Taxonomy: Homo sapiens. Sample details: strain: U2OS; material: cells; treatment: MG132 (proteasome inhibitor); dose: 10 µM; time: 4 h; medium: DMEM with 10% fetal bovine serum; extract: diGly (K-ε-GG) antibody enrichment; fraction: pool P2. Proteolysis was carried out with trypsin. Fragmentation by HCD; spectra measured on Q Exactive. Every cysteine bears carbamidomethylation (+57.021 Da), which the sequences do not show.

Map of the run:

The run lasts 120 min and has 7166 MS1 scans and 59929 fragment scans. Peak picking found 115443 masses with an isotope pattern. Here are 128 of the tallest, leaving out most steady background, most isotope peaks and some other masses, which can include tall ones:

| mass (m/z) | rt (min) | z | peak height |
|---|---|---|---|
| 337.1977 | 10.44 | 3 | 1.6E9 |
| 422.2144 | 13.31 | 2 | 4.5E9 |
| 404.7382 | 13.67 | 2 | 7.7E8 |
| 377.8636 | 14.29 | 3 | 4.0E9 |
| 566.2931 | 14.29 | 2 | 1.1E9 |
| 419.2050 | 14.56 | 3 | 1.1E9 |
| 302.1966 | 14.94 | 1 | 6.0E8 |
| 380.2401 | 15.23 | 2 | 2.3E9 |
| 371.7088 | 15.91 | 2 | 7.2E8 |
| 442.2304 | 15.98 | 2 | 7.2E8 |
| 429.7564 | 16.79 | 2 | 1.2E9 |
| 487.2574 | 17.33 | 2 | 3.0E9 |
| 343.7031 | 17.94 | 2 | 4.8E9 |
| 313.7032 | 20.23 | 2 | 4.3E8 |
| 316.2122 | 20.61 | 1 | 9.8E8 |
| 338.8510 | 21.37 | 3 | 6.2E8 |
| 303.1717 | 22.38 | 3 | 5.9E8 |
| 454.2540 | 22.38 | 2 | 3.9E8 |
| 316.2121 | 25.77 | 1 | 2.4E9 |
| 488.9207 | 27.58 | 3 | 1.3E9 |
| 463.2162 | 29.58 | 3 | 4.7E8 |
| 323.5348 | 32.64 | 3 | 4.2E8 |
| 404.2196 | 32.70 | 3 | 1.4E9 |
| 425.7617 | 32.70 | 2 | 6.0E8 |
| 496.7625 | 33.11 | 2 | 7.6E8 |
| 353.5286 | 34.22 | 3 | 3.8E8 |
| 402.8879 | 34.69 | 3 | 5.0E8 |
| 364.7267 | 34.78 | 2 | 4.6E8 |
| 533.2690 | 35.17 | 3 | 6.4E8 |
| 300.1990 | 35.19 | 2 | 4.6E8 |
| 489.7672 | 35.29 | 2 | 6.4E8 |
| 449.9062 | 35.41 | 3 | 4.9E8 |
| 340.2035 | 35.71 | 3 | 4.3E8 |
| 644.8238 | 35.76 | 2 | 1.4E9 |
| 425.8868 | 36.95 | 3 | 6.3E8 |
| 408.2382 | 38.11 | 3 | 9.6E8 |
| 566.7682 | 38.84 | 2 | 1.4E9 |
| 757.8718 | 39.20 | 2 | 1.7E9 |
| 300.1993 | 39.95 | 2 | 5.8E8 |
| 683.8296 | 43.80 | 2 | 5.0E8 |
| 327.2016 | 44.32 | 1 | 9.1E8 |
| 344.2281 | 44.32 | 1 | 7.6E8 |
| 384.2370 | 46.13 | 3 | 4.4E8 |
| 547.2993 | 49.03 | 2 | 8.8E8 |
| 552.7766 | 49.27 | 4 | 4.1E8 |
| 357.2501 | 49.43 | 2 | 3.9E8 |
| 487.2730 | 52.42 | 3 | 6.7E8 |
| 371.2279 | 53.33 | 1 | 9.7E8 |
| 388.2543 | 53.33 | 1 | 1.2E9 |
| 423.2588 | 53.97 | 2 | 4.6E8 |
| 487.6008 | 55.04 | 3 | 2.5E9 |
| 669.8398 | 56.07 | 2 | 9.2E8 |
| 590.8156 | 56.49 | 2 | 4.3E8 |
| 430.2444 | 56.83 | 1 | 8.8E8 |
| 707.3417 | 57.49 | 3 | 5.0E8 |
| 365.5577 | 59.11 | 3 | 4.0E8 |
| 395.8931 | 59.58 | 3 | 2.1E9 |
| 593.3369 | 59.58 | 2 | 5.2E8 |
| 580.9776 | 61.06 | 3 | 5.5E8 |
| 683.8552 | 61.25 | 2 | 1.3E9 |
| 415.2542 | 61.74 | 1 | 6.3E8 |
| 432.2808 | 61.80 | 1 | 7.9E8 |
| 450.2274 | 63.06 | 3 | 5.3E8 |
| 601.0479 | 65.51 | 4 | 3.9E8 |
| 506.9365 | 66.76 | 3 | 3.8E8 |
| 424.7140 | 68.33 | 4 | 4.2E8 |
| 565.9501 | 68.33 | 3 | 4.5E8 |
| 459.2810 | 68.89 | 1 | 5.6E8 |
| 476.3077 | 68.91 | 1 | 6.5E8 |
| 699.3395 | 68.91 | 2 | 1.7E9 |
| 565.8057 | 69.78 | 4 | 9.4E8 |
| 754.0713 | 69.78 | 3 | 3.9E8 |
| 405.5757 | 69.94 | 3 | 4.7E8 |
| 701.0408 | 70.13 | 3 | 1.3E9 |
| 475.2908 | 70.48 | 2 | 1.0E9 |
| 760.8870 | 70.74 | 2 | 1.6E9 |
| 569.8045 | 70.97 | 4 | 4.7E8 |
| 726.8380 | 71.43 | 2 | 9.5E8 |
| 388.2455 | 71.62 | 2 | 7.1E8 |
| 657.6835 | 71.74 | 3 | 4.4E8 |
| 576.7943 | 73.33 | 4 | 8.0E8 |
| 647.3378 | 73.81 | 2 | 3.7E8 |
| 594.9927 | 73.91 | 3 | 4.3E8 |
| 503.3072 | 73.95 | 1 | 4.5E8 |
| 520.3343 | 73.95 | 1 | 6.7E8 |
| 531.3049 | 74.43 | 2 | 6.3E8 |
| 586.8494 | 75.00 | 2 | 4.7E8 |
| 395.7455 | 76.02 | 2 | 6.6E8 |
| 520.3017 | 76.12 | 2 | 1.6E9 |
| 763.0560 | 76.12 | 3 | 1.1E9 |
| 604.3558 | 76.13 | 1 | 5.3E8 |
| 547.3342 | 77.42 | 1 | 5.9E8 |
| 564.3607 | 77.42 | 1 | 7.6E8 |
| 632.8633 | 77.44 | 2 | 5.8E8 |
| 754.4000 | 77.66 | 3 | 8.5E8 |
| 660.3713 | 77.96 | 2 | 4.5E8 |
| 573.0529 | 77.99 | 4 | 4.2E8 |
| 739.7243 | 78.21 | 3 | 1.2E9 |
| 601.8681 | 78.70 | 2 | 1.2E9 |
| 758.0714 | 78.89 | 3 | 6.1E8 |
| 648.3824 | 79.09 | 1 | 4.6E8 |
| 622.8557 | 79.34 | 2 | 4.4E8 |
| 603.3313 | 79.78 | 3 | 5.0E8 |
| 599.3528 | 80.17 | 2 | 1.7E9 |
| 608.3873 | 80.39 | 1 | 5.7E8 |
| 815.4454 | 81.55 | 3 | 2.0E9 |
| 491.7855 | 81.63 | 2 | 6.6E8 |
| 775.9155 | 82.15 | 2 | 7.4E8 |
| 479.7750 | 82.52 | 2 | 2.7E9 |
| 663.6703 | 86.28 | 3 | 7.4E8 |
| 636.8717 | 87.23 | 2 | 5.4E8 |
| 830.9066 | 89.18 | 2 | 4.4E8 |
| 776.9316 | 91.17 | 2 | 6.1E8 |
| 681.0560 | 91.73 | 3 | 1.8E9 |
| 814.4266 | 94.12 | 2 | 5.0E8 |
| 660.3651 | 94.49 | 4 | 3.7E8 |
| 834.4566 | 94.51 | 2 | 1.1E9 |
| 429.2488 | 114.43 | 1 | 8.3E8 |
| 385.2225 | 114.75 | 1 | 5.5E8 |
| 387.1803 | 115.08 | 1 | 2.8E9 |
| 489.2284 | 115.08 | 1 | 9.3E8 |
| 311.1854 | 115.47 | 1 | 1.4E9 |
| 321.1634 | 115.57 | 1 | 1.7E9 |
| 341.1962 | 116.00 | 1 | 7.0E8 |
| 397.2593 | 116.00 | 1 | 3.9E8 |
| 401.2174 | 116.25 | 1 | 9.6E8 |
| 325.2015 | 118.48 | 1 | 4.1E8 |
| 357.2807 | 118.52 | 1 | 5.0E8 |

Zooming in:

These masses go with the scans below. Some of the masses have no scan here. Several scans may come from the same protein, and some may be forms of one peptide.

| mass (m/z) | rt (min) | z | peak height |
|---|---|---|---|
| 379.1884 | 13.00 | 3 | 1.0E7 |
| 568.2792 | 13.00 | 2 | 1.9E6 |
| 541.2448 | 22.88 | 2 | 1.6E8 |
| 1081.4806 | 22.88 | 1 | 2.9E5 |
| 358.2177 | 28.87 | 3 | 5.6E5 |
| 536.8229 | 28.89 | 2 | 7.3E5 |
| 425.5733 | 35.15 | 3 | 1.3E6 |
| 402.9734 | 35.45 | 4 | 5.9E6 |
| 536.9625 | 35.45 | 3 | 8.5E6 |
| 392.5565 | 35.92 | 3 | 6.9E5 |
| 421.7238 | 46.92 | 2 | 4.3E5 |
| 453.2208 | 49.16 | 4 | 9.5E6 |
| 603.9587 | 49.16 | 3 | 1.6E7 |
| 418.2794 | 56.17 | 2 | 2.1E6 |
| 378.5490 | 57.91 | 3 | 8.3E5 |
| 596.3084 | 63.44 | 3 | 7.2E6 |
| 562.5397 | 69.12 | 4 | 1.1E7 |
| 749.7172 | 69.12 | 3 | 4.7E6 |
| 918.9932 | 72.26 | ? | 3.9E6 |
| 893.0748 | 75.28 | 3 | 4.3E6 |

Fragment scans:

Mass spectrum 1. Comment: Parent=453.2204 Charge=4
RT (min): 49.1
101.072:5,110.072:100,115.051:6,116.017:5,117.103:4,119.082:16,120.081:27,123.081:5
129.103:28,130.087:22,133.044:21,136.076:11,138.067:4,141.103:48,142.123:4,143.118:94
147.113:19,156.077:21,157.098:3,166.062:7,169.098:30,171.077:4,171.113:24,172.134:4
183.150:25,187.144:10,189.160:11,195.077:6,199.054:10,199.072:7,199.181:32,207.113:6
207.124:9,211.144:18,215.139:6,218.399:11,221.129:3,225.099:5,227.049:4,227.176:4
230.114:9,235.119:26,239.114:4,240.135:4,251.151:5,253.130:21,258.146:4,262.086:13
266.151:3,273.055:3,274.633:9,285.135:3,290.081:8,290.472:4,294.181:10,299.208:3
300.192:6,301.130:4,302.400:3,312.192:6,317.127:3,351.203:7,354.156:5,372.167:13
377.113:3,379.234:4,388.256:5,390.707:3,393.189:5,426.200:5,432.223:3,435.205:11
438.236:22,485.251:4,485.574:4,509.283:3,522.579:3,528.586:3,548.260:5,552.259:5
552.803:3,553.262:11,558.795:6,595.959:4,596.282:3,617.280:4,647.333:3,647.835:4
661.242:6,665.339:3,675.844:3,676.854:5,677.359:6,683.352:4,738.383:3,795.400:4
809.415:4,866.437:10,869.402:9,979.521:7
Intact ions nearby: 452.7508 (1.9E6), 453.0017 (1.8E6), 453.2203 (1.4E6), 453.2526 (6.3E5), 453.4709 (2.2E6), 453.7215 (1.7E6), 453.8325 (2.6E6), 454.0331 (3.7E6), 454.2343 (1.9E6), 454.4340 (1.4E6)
Best hit: AVCESFHLAK(gg)DSGFK, probability 99%
Labelled peaks: y1+ at 147.113, y2+ at 294.181, y3+ at 351.203, y4+ at 438.236, y5+ at 553.262, y6+ at 795.400, y7+ at 866.437, y8+ at 979.521, y9++ at 558.795, y11++ at 675.844, b2+ at 171.113, y1-H2O+ at 129.103, y1-NH3+ at 130.087, a2+ at 143.118, int(SFH-H2O) at 354.156, int(SFH) at 372.167, int(CES) at 377.113, int(SFHL) at 485.251, H immonium at 110.072, F immonium at 120.081, C(cam) immonium at 133.044

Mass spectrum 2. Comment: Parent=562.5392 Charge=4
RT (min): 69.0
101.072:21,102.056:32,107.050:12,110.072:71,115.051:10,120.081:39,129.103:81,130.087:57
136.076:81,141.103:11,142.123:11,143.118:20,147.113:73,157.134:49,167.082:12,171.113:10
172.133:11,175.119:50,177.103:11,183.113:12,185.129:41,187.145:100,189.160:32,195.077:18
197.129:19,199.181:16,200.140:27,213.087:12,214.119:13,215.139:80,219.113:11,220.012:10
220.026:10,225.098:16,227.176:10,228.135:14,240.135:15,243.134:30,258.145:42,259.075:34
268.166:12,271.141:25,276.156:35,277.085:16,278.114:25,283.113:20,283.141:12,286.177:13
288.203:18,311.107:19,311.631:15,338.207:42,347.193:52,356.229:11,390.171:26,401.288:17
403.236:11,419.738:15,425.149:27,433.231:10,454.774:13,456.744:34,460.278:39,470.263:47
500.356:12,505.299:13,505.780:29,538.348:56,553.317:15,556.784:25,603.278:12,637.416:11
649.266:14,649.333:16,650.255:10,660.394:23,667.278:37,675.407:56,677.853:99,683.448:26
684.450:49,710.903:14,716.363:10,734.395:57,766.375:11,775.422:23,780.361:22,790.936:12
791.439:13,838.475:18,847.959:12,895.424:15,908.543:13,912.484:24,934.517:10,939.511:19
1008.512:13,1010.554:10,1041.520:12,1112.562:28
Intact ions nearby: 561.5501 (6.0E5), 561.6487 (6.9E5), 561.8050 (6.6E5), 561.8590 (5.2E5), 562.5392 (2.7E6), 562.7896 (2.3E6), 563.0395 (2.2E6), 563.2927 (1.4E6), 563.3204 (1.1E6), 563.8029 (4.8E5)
Best hit: LEM(ox)YNILK(gg)AEHDSILAEK, probability 99%
Labelled peaks: y1+ at 147.113, y2+ at 276.156, y3+ at 347.193, y4+ at 460.278, y6+ at 660.394, y7+ at 775.422, y8+ at 912.484, y8++ at 456.744, y9+ at 1041.520, y10+ at 1112.562, y10++ at 556.784, y11++ at 677.853, y12++ at 734.395, y13++ at 790.936, y14++ at 847.959, b2+ at 243.134, b3+ at 390.171, b5+ at 667.278, b6+ at 780.361, y1-H2O+ at 129.103, y1-NH3+ at 130.087, y2-H2O+ at 258.145, b5-CH4SO+ at 603.278, b5-H2O+ at 649.266, b5-NH3+ at 650.255, b6-CH4SO+ at 716.363, a2+ at 215.139, int(M(ox)YN) at 425.149, E immonium at 102.056, H immonium at 110.072, Y immonium at 136.076, y13++ M+1 at 791.439

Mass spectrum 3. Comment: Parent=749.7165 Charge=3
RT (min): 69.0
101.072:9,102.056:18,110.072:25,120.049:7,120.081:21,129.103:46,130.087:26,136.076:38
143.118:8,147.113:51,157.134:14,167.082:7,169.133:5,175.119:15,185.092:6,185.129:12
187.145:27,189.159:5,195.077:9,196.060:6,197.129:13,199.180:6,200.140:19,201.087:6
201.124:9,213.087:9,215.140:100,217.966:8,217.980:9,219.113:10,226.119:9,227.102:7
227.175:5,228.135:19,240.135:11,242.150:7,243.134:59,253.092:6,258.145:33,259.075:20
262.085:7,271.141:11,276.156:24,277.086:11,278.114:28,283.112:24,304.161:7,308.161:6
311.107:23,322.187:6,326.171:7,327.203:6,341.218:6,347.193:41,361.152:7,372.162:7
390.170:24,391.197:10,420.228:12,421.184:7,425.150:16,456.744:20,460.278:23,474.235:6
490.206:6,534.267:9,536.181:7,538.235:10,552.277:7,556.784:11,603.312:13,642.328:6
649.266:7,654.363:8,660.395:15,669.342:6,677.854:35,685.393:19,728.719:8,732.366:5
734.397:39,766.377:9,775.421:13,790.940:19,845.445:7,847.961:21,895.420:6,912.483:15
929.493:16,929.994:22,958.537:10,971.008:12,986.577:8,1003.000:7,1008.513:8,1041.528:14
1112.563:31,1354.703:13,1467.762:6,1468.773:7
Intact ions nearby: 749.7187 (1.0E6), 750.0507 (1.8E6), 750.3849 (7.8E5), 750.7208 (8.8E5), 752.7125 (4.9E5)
Same neutral mass as scan 2, at another charge and at about the same time. Recurring here: that scan's y8++, y9+, y10+, y10++, y11++, y12++, y13++ and y14++.
Best hit: LEM(ox)YNILK(gg)AEHDSILAEK, probability 99%
Labelled peaks: y1+ at 147.113, y2+ at 276.156, y3+ at 347.193, y4+ at 460.278, y6+ at 660.395, y7+ at 775.421, y8+ at 912.483, y8++ at 456.744, y9+ at 1041.528, y10+ at 1112.563, y10++ at 556.784, y11+ at 1354.703, y11++ at 677.854, y12++ at 734.397, y13++ at 790.940, y14++ at 847.961, y15++ at 929.493, y16++ at 1003.000, b2+ at 243.134, b3+ at 390.170, y1-H2O+ at 129.103, y1-NH3+ at 130.087, y2-H2O+ at 258.145, y6-NH3++ at 322.187, y11-NH3++ at 669.342, y16-CH4SO++ at 971.008, b3-CH4SO+ at 326.171, b3-H2O+ at 372.162, b5-H2O+ at 649.266, a2+ at 215.140, int(LA-CO) at 157.134, int(LA) at 185.129, int(IL-CO) at 199.180, int(NI-CO) at 200.140, int(AE) at 201.087, int(SI) at 201.124, int(IL) at 227.175, int(NI) at 228.135, int(HD) at 253.092, int(EM(ox)-H2O) at 259.075, int(EM(ox)) at 277.086, int(YN) at 278.114, int(M(ox)Y-CO) at 283.112, int(M(ox)Y) at 311.107, int(NIL) at 341.218, int(YNI) at 391.197, int(M(ox)YN) at 425.150, int(M(ox)YNI) at 538.235, E immonium at 102.056, H immonium at 110.072, Y immonium at 136.076, y15++ M+1 at 929.994

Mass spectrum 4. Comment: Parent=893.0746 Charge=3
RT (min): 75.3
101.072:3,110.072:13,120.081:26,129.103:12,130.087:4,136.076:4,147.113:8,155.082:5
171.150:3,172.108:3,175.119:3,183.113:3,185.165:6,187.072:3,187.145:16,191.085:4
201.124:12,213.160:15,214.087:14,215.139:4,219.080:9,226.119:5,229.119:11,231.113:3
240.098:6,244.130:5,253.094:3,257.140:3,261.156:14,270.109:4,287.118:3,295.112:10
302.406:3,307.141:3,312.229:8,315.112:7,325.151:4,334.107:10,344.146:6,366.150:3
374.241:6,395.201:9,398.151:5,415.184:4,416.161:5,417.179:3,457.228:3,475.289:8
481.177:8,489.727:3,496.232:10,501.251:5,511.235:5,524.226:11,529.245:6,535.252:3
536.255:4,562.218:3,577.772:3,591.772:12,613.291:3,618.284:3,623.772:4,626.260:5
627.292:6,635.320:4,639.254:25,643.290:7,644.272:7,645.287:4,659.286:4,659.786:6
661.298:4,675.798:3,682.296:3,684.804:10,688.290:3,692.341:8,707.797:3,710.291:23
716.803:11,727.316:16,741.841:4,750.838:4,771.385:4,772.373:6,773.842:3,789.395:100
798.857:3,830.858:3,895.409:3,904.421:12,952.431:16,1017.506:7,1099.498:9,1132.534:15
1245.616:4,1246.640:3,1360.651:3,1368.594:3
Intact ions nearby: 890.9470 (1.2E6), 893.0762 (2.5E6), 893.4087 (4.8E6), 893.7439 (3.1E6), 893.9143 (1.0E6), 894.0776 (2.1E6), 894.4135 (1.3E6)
Best hit: (pyro)-QQFHDAK(gg)FM(ox)ADIDLDPGCTLNK, probability 99%
Labelled peaks: y1+ at 147.113, y2+ at 261.156, y3+ at 374.241, y4+ at 475.289, y5+ at 635.320, y6+ at 692.341, y7+ at 789.395, y7++ at 395.201, y8+ at 904.421, y9+ at 1017.506, y10+ at 1132.534, y11+ at 1245.616, y12+ at 1360.651, b2+ at 240.098, b4+ at 524.226, b5+ at 639.254, b6+ at 710.291, b7+ at 952.431, b8+ at 1099.498, b9++ at 623.772, b10++ at 659.286, b11++ at 716.803, b13++ at 830.858, y1-H2O+ at 129.103, y1-NH3+ at 130.087, y2-NH3+ at 244.130, y7-H2O+ at 771.385, y7-NH3+ at 772.373, b11-CH4SO+ at 1368.594, b11-H2O++ at 707.797, a4+ at 496.232, a6+ at 682.296, int(PG) at 155.082, int(DA) at 187.072, int(TL-CO) at 187.145, int(M(ox)A-CO) at 191.085, int(DI-CO) at 201.124, int(TL) at 215.139, int(M(ox)A) at 219.080, int(DI) at 229.119, int(HD) at 253.094, int(DPG) at 270.109, int(FM(ox)) at 295.112, int(PGC) at 315.112, int(M(ox)AD) at 334.107, int(DID) at 344.146, int(FM(ox)A) at 366.150, int(ADID) at 415.184, int(PGCT) at 416.161, int(DIDL) at 457.228, int(FM(ox)AD) at 481.177, int(PGCTL) at 529.245, int(PGCTLN) at 643.290, Q immonium at 101.072, H immonium at 110.072, F immonium at 120.081, b10++ M+1 at 659.786

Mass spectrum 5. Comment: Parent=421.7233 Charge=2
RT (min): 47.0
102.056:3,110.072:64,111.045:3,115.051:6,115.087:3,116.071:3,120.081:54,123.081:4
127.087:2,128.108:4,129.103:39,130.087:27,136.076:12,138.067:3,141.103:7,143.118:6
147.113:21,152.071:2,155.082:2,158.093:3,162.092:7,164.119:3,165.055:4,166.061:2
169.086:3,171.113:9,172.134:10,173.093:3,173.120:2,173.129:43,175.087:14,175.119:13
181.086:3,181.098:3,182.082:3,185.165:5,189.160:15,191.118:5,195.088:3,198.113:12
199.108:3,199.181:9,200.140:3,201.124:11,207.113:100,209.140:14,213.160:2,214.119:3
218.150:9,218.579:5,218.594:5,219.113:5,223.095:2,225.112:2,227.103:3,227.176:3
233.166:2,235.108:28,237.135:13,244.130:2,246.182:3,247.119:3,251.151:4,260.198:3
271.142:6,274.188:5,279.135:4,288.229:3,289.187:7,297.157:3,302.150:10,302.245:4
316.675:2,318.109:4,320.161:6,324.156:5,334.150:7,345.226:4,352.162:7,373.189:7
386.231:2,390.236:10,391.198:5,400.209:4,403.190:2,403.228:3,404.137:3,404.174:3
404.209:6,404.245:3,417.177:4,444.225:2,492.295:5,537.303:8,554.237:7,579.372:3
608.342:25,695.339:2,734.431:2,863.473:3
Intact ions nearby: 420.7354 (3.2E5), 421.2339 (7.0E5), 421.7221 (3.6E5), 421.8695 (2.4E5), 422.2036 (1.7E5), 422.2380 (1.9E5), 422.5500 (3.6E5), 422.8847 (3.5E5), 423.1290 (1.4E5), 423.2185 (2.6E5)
Best hit: SFAFTAAK, probability 90%
Labelled peaks: y1+ at 147.113, y2+ at 218.150, y3+ at 289.187, y4+ at 390.236, y5+ at 537.303, y6+ at 608.342, b2+ at 235.108, y1-H2O+ at 129.103, y1-NH3+ at 130.087, y2-H2O+ at 200.140, y2-NH3+ at 201.124, a2+ at 207.113, int(TAA) at 244.130, int(AFT-H2O) at 302.150, int(AFT) at 320.161, int(AFTA) at 391.198, F immonium at 120.081

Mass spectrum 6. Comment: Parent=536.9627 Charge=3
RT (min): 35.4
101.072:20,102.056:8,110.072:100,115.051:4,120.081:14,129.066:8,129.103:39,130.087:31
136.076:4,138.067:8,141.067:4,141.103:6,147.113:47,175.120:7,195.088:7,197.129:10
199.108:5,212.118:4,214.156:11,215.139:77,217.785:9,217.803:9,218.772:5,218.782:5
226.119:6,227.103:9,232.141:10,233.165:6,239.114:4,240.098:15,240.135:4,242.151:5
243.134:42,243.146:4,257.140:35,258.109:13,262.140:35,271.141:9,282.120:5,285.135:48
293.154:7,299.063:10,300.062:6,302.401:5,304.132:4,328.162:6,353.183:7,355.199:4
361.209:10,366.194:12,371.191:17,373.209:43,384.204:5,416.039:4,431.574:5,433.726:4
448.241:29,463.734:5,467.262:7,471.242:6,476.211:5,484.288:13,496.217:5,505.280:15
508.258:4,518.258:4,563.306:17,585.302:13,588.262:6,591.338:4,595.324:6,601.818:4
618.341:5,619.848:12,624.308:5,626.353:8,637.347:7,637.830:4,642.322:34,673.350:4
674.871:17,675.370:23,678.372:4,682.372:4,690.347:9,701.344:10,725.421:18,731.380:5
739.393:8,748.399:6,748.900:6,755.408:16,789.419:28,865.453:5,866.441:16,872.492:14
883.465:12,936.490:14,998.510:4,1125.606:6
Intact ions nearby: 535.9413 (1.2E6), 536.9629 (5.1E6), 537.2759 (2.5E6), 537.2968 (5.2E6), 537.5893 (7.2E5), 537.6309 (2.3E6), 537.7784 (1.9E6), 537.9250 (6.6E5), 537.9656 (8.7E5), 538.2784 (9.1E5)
Best hit: IEQLK(gg)QLGHSVDK, probability 99%
Labelled peaks: y1+ at 147.113, y2+ at 262.140, y3+ at 361.209, y4+ at 448.241, y5+ at 585.302, y5++ at 293.154, y6+ at 642.322, y7+ at 755.408, y8+ at 883.465, y9+ at 1125.606, y9++ at 563.306, y10++ at 619.848, y12++ at 748.399, b2+ at 243.134, b3+ at 371.191, b7++ at 484.288, y1-H2O+ at 129.103, y1-NH3+ at 130.087, y6-H2O+ at 624.308, y8-H2O+ at 865.453, y8-NH3+ at 866.441, y8-NH3++ at 433.726, y11-H2O++ at 674.871, y11-NH3++ at 675.370, y12-H2O++ at 739.393, b3-H2O+ at 353.183, b5-NH3++ at 355.199, a2+ at 215.139, int(GH) at 195.088, int(QL-CO) at 214.156, int(EQ-H2O) at 240.098, int(QL) at 242.151, int(EQ) at 258.109, int(GHS) at 282.120, Q immonium at 101.072, E immonium at 102.056, H immonium at 110.072, y12++ M+1 at 748.900
Looks chimeric with: HFVGM(ox)LPEK [z=2] - b2+ at 285.135, y3+ at 373.209, b3+ at 384.204, b5+ at 588.262, y6+ at 690.347, b6+ at 701.344, y7+ at 789.419, y8+ at 936.490

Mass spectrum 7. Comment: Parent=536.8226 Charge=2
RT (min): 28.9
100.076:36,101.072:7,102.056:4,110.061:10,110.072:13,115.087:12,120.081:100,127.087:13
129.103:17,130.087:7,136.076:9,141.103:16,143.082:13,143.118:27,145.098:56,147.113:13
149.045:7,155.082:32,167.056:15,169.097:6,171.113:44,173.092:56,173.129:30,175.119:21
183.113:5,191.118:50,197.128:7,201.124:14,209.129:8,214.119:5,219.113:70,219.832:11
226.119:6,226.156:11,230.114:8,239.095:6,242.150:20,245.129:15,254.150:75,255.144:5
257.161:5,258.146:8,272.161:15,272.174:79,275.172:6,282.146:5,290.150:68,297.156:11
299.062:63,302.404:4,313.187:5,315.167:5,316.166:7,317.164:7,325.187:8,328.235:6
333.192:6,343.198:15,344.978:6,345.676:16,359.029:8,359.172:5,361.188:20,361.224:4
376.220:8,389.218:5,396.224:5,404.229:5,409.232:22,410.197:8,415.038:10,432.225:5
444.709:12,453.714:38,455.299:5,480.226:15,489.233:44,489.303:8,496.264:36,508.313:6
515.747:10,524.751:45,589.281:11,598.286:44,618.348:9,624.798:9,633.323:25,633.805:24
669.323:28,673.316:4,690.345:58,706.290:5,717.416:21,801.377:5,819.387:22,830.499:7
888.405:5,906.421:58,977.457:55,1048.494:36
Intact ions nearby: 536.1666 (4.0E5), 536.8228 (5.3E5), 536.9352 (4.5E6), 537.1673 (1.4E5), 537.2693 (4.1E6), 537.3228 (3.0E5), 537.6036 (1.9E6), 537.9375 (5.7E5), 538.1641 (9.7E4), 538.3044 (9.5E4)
Best hit: K(gg)LVELTQK, probability 90%
Labelled peaks: y1+ at 147.113, y2+ at 275.172, y3+ at 376.220, y4+ at 489.303, y5+ at 618.348, y6+ at 717.416, y7+ at 830.499, b3+ at 455.299, y1-H2O+ at 129.103, y1-NH3+ at 130.087, y2-H2O+ at 257.161, y2-NH3+ at 258.146, a2+ at 328.235, Q immonium at 101.072, E immonium at 102.056

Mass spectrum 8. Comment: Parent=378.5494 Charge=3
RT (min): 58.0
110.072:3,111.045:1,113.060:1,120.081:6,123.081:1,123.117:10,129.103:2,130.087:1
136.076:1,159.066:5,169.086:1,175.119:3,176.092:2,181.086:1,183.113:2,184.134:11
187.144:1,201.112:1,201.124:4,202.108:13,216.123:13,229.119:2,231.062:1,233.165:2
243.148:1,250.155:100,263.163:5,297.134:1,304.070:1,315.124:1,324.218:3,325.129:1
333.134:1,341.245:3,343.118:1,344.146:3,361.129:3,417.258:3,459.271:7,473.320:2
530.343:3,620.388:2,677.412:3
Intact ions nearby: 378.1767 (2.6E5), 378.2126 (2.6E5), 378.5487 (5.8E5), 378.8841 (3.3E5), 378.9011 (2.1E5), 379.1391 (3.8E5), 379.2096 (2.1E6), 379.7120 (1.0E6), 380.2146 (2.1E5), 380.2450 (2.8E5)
Best hit: LDDLFLK(gg)R, probability 85% / anything else, probability 15%
Labelled peaks: y1+ at 175.119, y2+ at 417.258, y3+ at 530.343, y4+ at 677.412, b2+ at 229.119, b3+ at 344.146, a2+ at 201.124, F immonium at 120.081

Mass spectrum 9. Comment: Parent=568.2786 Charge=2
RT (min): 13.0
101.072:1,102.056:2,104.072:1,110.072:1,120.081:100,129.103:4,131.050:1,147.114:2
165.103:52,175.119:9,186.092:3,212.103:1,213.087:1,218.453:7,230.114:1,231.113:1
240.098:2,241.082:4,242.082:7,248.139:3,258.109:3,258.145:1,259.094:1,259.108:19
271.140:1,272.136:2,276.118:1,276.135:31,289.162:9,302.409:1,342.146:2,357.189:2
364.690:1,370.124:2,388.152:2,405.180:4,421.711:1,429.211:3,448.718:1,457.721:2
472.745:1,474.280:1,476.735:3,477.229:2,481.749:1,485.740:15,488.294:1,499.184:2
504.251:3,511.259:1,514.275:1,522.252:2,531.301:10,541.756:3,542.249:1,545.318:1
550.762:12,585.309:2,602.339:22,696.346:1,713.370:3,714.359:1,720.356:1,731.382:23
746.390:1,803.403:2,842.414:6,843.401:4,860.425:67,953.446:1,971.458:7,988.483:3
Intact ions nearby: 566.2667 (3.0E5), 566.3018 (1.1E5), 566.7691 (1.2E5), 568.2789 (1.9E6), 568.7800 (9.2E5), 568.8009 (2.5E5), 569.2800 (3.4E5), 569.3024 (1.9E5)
Best hit: FQEEAK(gg)NR, probability 99%
Labelled peaks: y1+ at 175.119, y2+ at 289.162, y3+ at 531.301, y4+ at 602.339, y5+ at 731.382, y6+ at 860.425, y7+ at 988.483, b2+ at 276.135, b3+ at 405.180, y2-NH3+ at 272.136, y3-NH3+ at 514.275, y4-NH3+ at 585.309, y5-H2O+ at 713.370, y5-NH3+ at 714.359, y5-H2O++ at 357.189, y6-H2O+ at 842.414, y6-NH3+ at 843.401, y6-H2O++ at 421.711, y7-NH3+ at 971.458, y7-H2O++ at 485.740, b2-NH3+ at 259.108, b3-NH3+ at 388.152, a2+ at 248.139, int(QE-CO) at 230.114, int(QE-H2O) at 240.098, int(EE-H2O) at 241.082, int(QE) at 258.109, int(EE) at 259.094, Q immonium at 101.072, E immonium at 102.056, F immonium at 120.081

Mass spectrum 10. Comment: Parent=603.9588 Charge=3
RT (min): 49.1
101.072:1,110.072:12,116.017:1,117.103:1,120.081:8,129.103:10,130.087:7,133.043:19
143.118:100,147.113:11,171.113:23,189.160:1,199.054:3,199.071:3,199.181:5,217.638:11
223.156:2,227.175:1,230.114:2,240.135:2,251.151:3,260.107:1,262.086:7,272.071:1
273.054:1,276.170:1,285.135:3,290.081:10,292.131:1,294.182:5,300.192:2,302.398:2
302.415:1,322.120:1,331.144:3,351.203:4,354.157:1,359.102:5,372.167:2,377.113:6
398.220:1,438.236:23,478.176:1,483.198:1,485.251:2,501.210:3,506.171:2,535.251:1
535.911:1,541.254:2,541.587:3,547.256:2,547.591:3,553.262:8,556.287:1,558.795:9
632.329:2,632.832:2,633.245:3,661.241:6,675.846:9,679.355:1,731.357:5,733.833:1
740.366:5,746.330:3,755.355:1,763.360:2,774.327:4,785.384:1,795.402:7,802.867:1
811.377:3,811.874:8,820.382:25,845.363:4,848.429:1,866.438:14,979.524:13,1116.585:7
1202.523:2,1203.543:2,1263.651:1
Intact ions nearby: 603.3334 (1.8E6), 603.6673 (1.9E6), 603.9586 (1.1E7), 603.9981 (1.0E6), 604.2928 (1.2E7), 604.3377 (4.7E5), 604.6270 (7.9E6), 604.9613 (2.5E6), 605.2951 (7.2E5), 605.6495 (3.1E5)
The same neutral mass as scan 1, in a different charge state and at about the same time. The peaks in common include that scan's y3+, y4+, y5+, y6+, y7+, y8+, y9++ and y11++.
Best hit: AVCESFHLAK(gg)DSGFK, probability 99%
Labelled peaks: y1+ at 147.113, y2+ at 294.182, y3+ at 351.203, y4+ at 438.236, y5+ at 553.262, y6+ at 795.402, y7+ at 866.438, y8+ at 979.524, y9+ at 1116.585, y9++ at 558.795, y10+ at 1263.651, y10++ at 632.329, y11++ at 675.846, y12++ at 740.366, y13++ at 820.382, y13+++ at 547.256, b2+ at 171.113, b3+ at 331.144, y1-H2O+ at 129.103, y1-NH3+ at 130.087, y2-H2O+ at 276.170, y5-H2O+ at 535.251, y7-H2O+ at 848.429, y12-H2O++ at 731.357, y13-H2O++ at 811.377, y13-NH3++ at 811.874, a2+ at 143.118, int(HL-CO) at 223.156, int(HL) at 251.151, int(VC) at 260.107, int(CE-CO) at 262.086, int(CE-H2O) at 272.071, int(FH) at 285.135, int(CE) at 290.081, int(SGF) at 292.131, int(SFH-H2O) at 354.157, int(CES-H2O) at 359.102, int(SFH) at 372.167, int(CES) at 377.113, int(FHL) at 398.220, int(SFHL) at 485.251, int(ESFH) at 501.210, H immonium at 110.072, F immonium at 120.081, C(cam) immonium at 133.043, y13+++ M+1 at 547.591, y10++ M+1 at 632.832

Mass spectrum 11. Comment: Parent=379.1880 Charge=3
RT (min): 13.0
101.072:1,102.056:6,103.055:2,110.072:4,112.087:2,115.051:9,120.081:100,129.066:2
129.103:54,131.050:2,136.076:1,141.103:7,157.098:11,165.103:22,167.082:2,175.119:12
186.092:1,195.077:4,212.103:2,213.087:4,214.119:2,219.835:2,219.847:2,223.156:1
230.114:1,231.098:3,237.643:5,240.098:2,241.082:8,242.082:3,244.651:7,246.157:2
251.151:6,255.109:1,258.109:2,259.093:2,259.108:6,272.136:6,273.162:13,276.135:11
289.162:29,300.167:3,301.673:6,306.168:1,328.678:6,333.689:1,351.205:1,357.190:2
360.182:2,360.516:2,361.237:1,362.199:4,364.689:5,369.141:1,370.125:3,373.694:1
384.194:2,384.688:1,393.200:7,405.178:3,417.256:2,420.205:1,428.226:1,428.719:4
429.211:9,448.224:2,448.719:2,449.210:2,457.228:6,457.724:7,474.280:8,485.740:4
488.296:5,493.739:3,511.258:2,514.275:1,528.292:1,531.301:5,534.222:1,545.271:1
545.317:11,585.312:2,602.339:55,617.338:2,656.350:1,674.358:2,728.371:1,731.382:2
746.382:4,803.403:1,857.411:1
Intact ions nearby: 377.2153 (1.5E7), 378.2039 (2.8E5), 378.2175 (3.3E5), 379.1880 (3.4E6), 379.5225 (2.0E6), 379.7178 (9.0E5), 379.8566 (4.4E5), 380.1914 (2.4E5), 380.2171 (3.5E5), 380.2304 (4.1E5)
The same neutral mass as scan 9, in a different charge state and at about the same time. The peaks in common include that scan's b2+, b3+, y1+, y2+, y3+, y4+ and y5+.
Best hit: FQEEAK(gg)NR, probability 99%
Labelled peaks: y1+ at 175.119, y2+ at 289.162, y3+ at 531.301, y4+ at 602.339, y4++ at 301.673, y5+ at 731.382, b2+ at 276.135, b3+ at 405.178, b4+ at 534.222, y2-NH3+ at 272.136, y3-NH3+ at 514.275, y4-NH3+ at 585.312, y5-H2O++ at 357.190, y7-H2O++ at 485.740, b2-NH3+ at 259.108, int(QE-CO) at 230.114, int(EE-CO) at 231.098, int(QE-H2O) at 240.098, int(EE-H2O) at 241.082, int(QE) at 258.109, int(EE) at 259.093, int(AK(gg)N) at 428.226, Q immonium at 101.072, E immonium at 102.056, R-NH3 immonium at 112.087, F immonium at 120.081

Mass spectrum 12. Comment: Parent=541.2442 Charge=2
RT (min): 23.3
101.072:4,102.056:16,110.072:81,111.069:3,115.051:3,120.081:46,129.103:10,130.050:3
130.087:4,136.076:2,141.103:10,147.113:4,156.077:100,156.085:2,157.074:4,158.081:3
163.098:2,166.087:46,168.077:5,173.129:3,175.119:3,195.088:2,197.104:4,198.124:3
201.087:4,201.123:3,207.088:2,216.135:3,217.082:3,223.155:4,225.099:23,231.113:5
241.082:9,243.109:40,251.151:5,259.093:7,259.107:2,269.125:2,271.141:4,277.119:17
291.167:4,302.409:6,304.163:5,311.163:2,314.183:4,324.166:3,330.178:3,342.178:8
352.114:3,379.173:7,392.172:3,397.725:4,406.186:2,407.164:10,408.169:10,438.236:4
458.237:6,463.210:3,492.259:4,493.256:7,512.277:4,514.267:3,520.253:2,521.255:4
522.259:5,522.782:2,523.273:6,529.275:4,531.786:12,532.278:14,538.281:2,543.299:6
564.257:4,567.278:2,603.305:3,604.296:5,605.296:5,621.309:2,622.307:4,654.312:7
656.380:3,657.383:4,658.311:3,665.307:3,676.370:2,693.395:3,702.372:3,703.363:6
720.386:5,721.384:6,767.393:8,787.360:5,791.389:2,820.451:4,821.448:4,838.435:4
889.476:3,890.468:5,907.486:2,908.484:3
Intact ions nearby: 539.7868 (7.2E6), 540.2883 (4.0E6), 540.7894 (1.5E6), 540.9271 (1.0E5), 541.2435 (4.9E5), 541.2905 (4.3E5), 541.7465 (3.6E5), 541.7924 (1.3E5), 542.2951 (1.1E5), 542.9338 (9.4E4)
Best hit: SK(gg)QAEEEF, probability 99%
Labelled peaks: y1+ at 166.087, b2+ at 330.178, b3+ at 458.237, b4+ at 529.275, b5+ at 658.311, b6+ at 787.360, y2-H2O+ at 277.119, Q immonium at 101.072, E immonium at 102.056, F immonium at 120.081

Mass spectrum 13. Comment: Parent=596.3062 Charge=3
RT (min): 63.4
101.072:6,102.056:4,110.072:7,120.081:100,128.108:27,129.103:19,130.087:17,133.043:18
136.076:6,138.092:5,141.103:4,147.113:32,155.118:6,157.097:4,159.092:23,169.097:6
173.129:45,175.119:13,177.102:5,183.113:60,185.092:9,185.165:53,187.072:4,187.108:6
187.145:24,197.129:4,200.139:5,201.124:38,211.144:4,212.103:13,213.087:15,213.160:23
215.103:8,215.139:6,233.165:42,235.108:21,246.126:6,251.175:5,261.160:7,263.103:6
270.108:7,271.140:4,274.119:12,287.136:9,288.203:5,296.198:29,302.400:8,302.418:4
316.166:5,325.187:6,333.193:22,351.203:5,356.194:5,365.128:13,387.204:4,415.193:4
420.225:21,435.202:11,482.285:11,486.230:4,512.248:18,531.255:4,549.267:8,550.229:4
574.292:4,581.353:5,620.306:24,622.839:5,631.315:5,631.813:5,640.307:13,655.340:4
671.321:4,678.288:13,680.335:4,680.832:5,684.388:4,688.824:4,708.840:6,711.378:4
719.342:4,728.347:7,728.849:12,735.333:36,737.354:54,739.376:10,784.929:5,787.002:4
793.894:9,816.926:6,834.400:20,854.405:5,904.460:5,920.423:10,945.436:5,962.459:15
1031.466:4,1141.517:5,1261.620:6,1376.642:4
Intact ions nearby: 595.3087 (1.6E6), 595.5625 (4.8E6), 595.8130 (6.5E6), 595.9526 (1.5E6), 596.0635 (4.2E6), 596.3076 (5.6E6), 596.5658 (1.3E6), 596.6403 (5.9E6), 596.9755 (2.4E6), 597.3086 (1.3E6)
Best hit: VTLPDGK(gg)QVDAESWK, probability 99%
Labelled peaks: y1+ at 147.113, y2+ at 333.193, y3+ at 420.225, y4+ at 549.267, y5+ at 620.306, y6+ at 735.333, y7+ at 834.400, y8+ at 962.459, y10+ at 1261.620, y10++ at 631.315, y11+ at 1376.642, y11++ at 688.824, y12++ at 737.354, y13++ at 793.894, b2+ at 201.124, y1-H2O+ at 129.103, y1-NH3+ at 130.087, y2-NH3+ at 316.166, y4-H2O+ at 531.255, y8-NH3+ at 945.436, y12-H2O++ at 728.347, b2-H2O+ at 183.113, b3-H2O+ at 296.198, b13-NH3++ at 719.342, a2+ at 173.129, int(PD-CO) at 185.092, int(DA) at 187.072, int(VD-CO) at 187.108, int(TL-CO) at 187.145, int(TL-H2O) at 197.129, int(LP) at 211.144, int(PD) at 213.087, int(VD) at 215.103, int(TL) at 215.139, int(SW-CO) at 246.126, int(PDG) at 270.108, int(SW) at 274.119, int(DGK(gg)) at 415.193, int(PDGK(gg)) at 512.248, int(PDGK(gg)Q) at 640.307, int(PDGK(gg)QV) at 739.376, Q immonium at 101.072, E immonium at 102.056, W immonium at 159.092, y10++ M+1 at 631.813, y12-H2O++ M+1 at 728.849

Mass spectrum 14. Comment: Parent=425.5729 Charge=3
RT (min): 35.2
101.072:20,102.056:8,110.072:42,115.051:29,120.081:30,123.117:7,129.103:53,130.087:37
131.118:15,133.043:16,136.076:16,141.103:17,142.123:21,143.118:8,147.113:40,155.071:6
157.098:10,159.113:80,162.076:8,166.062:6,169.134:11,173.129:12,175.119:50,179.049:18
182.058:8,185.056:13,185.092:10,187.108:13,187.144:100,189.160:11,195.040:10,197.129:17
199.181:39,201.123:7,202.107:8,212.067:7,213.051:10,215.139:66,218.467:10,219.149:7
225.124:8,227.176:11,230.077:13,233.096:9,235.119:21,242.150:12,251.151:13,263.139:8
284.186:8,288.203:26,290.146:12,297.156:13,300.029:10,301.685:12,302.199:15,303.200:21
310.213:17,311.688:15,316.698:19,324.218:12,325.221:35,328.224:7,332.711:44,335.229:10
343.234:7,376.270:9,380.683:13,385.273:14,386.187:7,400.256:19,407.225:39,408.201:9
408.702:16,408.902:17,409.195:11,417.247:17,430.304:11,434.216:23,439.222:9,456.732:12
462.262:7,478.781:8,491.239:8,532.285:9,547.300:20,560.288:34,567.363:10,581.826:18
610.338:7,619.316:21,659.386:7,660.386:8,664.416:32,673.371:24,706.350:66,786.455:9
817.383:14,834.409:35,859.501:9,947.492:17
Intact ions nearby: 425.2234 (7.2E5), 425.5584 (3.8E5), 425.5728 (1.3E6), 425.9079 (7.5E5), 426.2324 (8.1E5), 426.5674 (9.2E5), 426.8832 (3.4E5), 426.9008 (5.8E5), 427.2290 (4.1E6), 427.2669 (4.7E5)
Best hit: ITLLQSSK(gg)DR, probability 99%
Labelled peaks: y1+ at 175.119, y2+ at 290.146, y3+ at 532.285, y4+ at 619.316, y5+ at 706.350, y6+ at 834.409, y7+ at 947.492, b2+ at 215.139, b3+ at 328.224, y6-NH3+ at 817.383, y6-H2O++ at 408.702, y6-NH3++ at 409.195, b2-H2O+ at 197.129, b3-H2O+ at 310.213, a2+ at 187.144, Q immonium at 101.072

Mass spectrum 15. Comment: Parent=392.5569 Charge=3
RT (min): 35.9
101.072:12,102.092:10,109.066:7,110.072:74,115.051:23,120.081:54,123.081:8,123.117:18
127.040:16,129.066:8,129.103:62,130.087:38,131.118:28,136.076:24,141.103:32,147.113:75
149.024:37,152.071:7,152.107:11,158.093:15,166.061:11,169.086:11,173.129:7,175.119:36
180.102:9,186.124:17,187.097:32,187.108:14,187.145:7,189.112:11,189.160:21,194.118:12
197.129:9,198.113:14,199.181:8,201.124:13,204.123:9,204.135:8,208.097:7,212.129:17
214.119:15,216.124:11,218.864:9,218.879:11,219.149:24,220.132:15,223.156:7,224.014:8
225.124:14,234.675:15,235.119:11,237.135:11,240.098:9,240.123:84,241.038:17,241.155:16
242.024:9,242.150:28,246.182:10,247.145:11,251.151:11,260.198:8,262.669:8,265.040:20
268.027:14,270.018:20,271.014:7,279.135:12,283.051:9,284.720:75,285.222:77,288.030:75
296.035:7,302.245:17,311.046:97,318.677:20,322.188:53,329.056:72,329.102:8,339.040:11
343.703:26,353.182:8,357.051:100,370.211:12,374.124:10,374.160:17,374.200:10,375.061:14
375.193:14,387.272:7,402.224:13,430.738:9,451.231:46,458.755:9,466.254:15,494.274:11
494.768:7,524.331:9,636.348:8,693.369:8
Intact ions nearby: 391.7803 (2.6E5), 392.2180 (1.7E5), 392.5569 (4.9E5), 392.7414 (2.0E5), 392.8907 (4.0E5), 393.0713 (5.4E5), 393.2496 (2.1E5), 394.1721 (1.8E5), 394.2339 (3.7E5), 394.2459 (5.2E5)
Best hit: LQQLK(gg)EFR, probability 90%
Labelled peaks: y1+ at 175.119, y2+ at 322.188, y3+ at 451.231, y4+ at 693.369, b2+ at 242.150, b3+ at 370.211, y1-NH3+ at 158.093, y6-H2O++ at 458.755, b2-NH3+ at 225.124, b3-NH3+ at 353.182, Q immonium at 101.072, F immonium at 120.081

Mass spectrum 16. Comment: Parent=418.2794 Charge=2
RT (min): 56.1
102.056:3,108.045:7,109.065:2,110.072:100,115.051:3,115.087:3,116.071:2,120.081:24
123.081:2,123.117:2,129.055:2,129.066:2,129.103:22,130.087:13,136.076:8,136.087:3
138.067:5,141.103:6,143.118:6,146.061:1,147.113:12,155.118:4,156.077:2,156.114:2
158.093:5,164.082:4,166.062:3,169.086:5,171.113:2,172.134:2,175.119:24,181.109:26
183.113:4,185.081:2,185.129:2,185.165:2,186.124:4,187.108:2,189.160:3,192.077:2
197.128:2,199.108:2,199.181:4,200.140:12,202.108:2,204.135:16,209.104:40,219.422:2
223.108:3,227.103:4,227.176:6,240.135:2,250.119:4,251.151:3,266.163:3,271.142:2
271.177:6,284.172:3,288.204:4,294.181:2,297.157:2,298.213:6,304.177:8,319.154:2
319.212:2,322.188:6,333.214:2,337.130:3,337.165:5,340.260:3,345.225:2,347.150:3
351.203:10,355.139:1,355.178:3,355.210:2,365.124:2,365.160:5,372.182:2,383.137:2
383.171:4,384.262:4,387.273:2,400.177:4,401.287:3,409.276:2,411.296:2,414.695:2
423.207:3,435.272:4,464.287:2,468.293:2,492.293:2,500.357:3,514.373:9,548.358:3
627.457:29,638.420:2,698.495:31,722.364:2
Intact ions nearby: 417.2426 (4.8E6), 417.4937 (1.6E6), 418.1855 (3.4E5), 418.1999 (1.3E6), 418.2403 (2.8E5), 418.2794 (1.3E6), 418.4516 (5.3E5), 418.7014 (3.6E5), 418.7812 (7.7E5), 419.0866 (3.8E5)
Best hit: HALLLLR, probability 95% / HALLILR, probability 5%
These differ only by I and L, which have the same mass.
Labelled peaks under the best match: y1+ at 175.119, y2+ at 288.204, y3+ at 401.287, y4+ at 514.373, y5+ at 627.457, y6+ at 698.495, b2+ at 209.104, b3+ at 322.188, b4+ at 435.272, b5+ at 548.358, y1-NH3+ at 158.093, y2-NH3+ at 271.177, y3-NH3+ at 384.262, b3-H2O+ at 304.177, a2+ at 181.109, p-H2O++ at 409.276, int(AL) at 185.129, int(LL-CO) at 199.181, int(LL) at 227.176, int(ALL) at 298.213, int(LLL) at 340.260, int(ALLL) at 411.296, H immonium at 110.072

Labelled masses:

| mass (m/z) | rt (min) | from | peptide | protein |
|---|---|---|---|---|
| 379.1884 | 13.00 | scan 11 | FQEEAK(gg)NR | TARS1 (or a close relative) |
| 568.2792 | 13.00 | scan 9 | FQEEAK(gg)NR | TARS1 (or a close relative) |
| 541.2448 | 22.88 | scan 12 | SK(gg)QAEEEF | TARS1 |
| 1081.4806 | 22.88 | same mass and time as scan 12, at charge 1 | SK(gg)QAEEEF | TARS1 |
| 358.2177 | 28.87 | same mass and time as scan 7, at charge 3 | K(gg)LVELTQK | LRPPRC (or a close relative) |
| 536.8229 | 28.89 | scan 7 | K(gg)LVELTQK | LRPPRC (or a close relative) |
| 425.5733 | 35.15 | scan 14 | ITLLQSSK(gg)DR | CTIF |
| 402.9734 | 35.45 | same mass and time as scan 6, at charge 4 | IEQLK(gg)QLGHSVDK | ELP3 |
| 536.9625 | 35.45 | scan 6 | IEQLK(gg)QLGHSVDK | ELP3 |
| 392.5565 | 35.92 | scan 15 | LQQLK(gg)EFR | TARS1 |
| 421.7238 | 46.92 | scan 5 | SFAFTAAK | CTIF |
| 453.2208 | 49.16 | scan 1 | AVCESFHLAK(gg)DSGFK | ELP3 |
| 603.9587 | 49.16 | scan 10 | AVCESFHLAK(gg)DSGFK | ELP3 |
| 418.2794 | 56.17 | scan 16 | HALLLLR | LRPPRC (or a close relative) |
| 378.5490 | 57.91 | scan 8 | LDDLFLK(gg)R | LRPPRC |
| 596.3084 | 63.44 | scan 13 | VTLPDGK(gg)QVDAESWK | TARS1 |
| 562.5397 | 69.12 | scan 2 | LEM(ox)YNILK(gg)AEHDSILAEK | TARS1 |
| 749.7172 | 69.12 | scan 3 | LEM(ox)YNILK(gg)AEHDSILAEK | TARS1 |
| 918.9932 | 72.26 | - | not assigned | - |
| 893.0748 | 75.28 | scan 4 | (pyro)-QQFHDAK(gg)FM(ox)ADIDLDPGCTLNK | TARS1 |

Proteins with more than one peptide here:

- Scans 1, 6 and 10: 2 peptides of Elongator complex protein 3 (ELP3, Q9H9T3). These scans cover residues 152-164 and 266-280 of its 547 residues.
- Scans 2, 3, 4, 9, 11, 12, 13 and 15: 6 peptides of Threonine--tRNA ligase 1, cytoplasmic (TARS1, P26639). These scans cover residues 58-75, 85-99, 314-321, 639-660 and 708-723 of its 723 residues. 1 of the peptides could also come from a close relative.
- Scans 5 and 14: 2 peptides of CBP80/20-dependent translation initiation factor (CTIF, O43310). These scans cover residues 340-349 and 426-433 of its 598 residues.
- Scans 7, 8 and 16: 3 peptides of Leucine-rich PPR motif-containing protein, mitochondrial (LRPPRC, P42704). These scans cover residues 122-128, 941-948 and 1351-1358 of its 1394 residues. 2 of the peptides could also come from a close relative.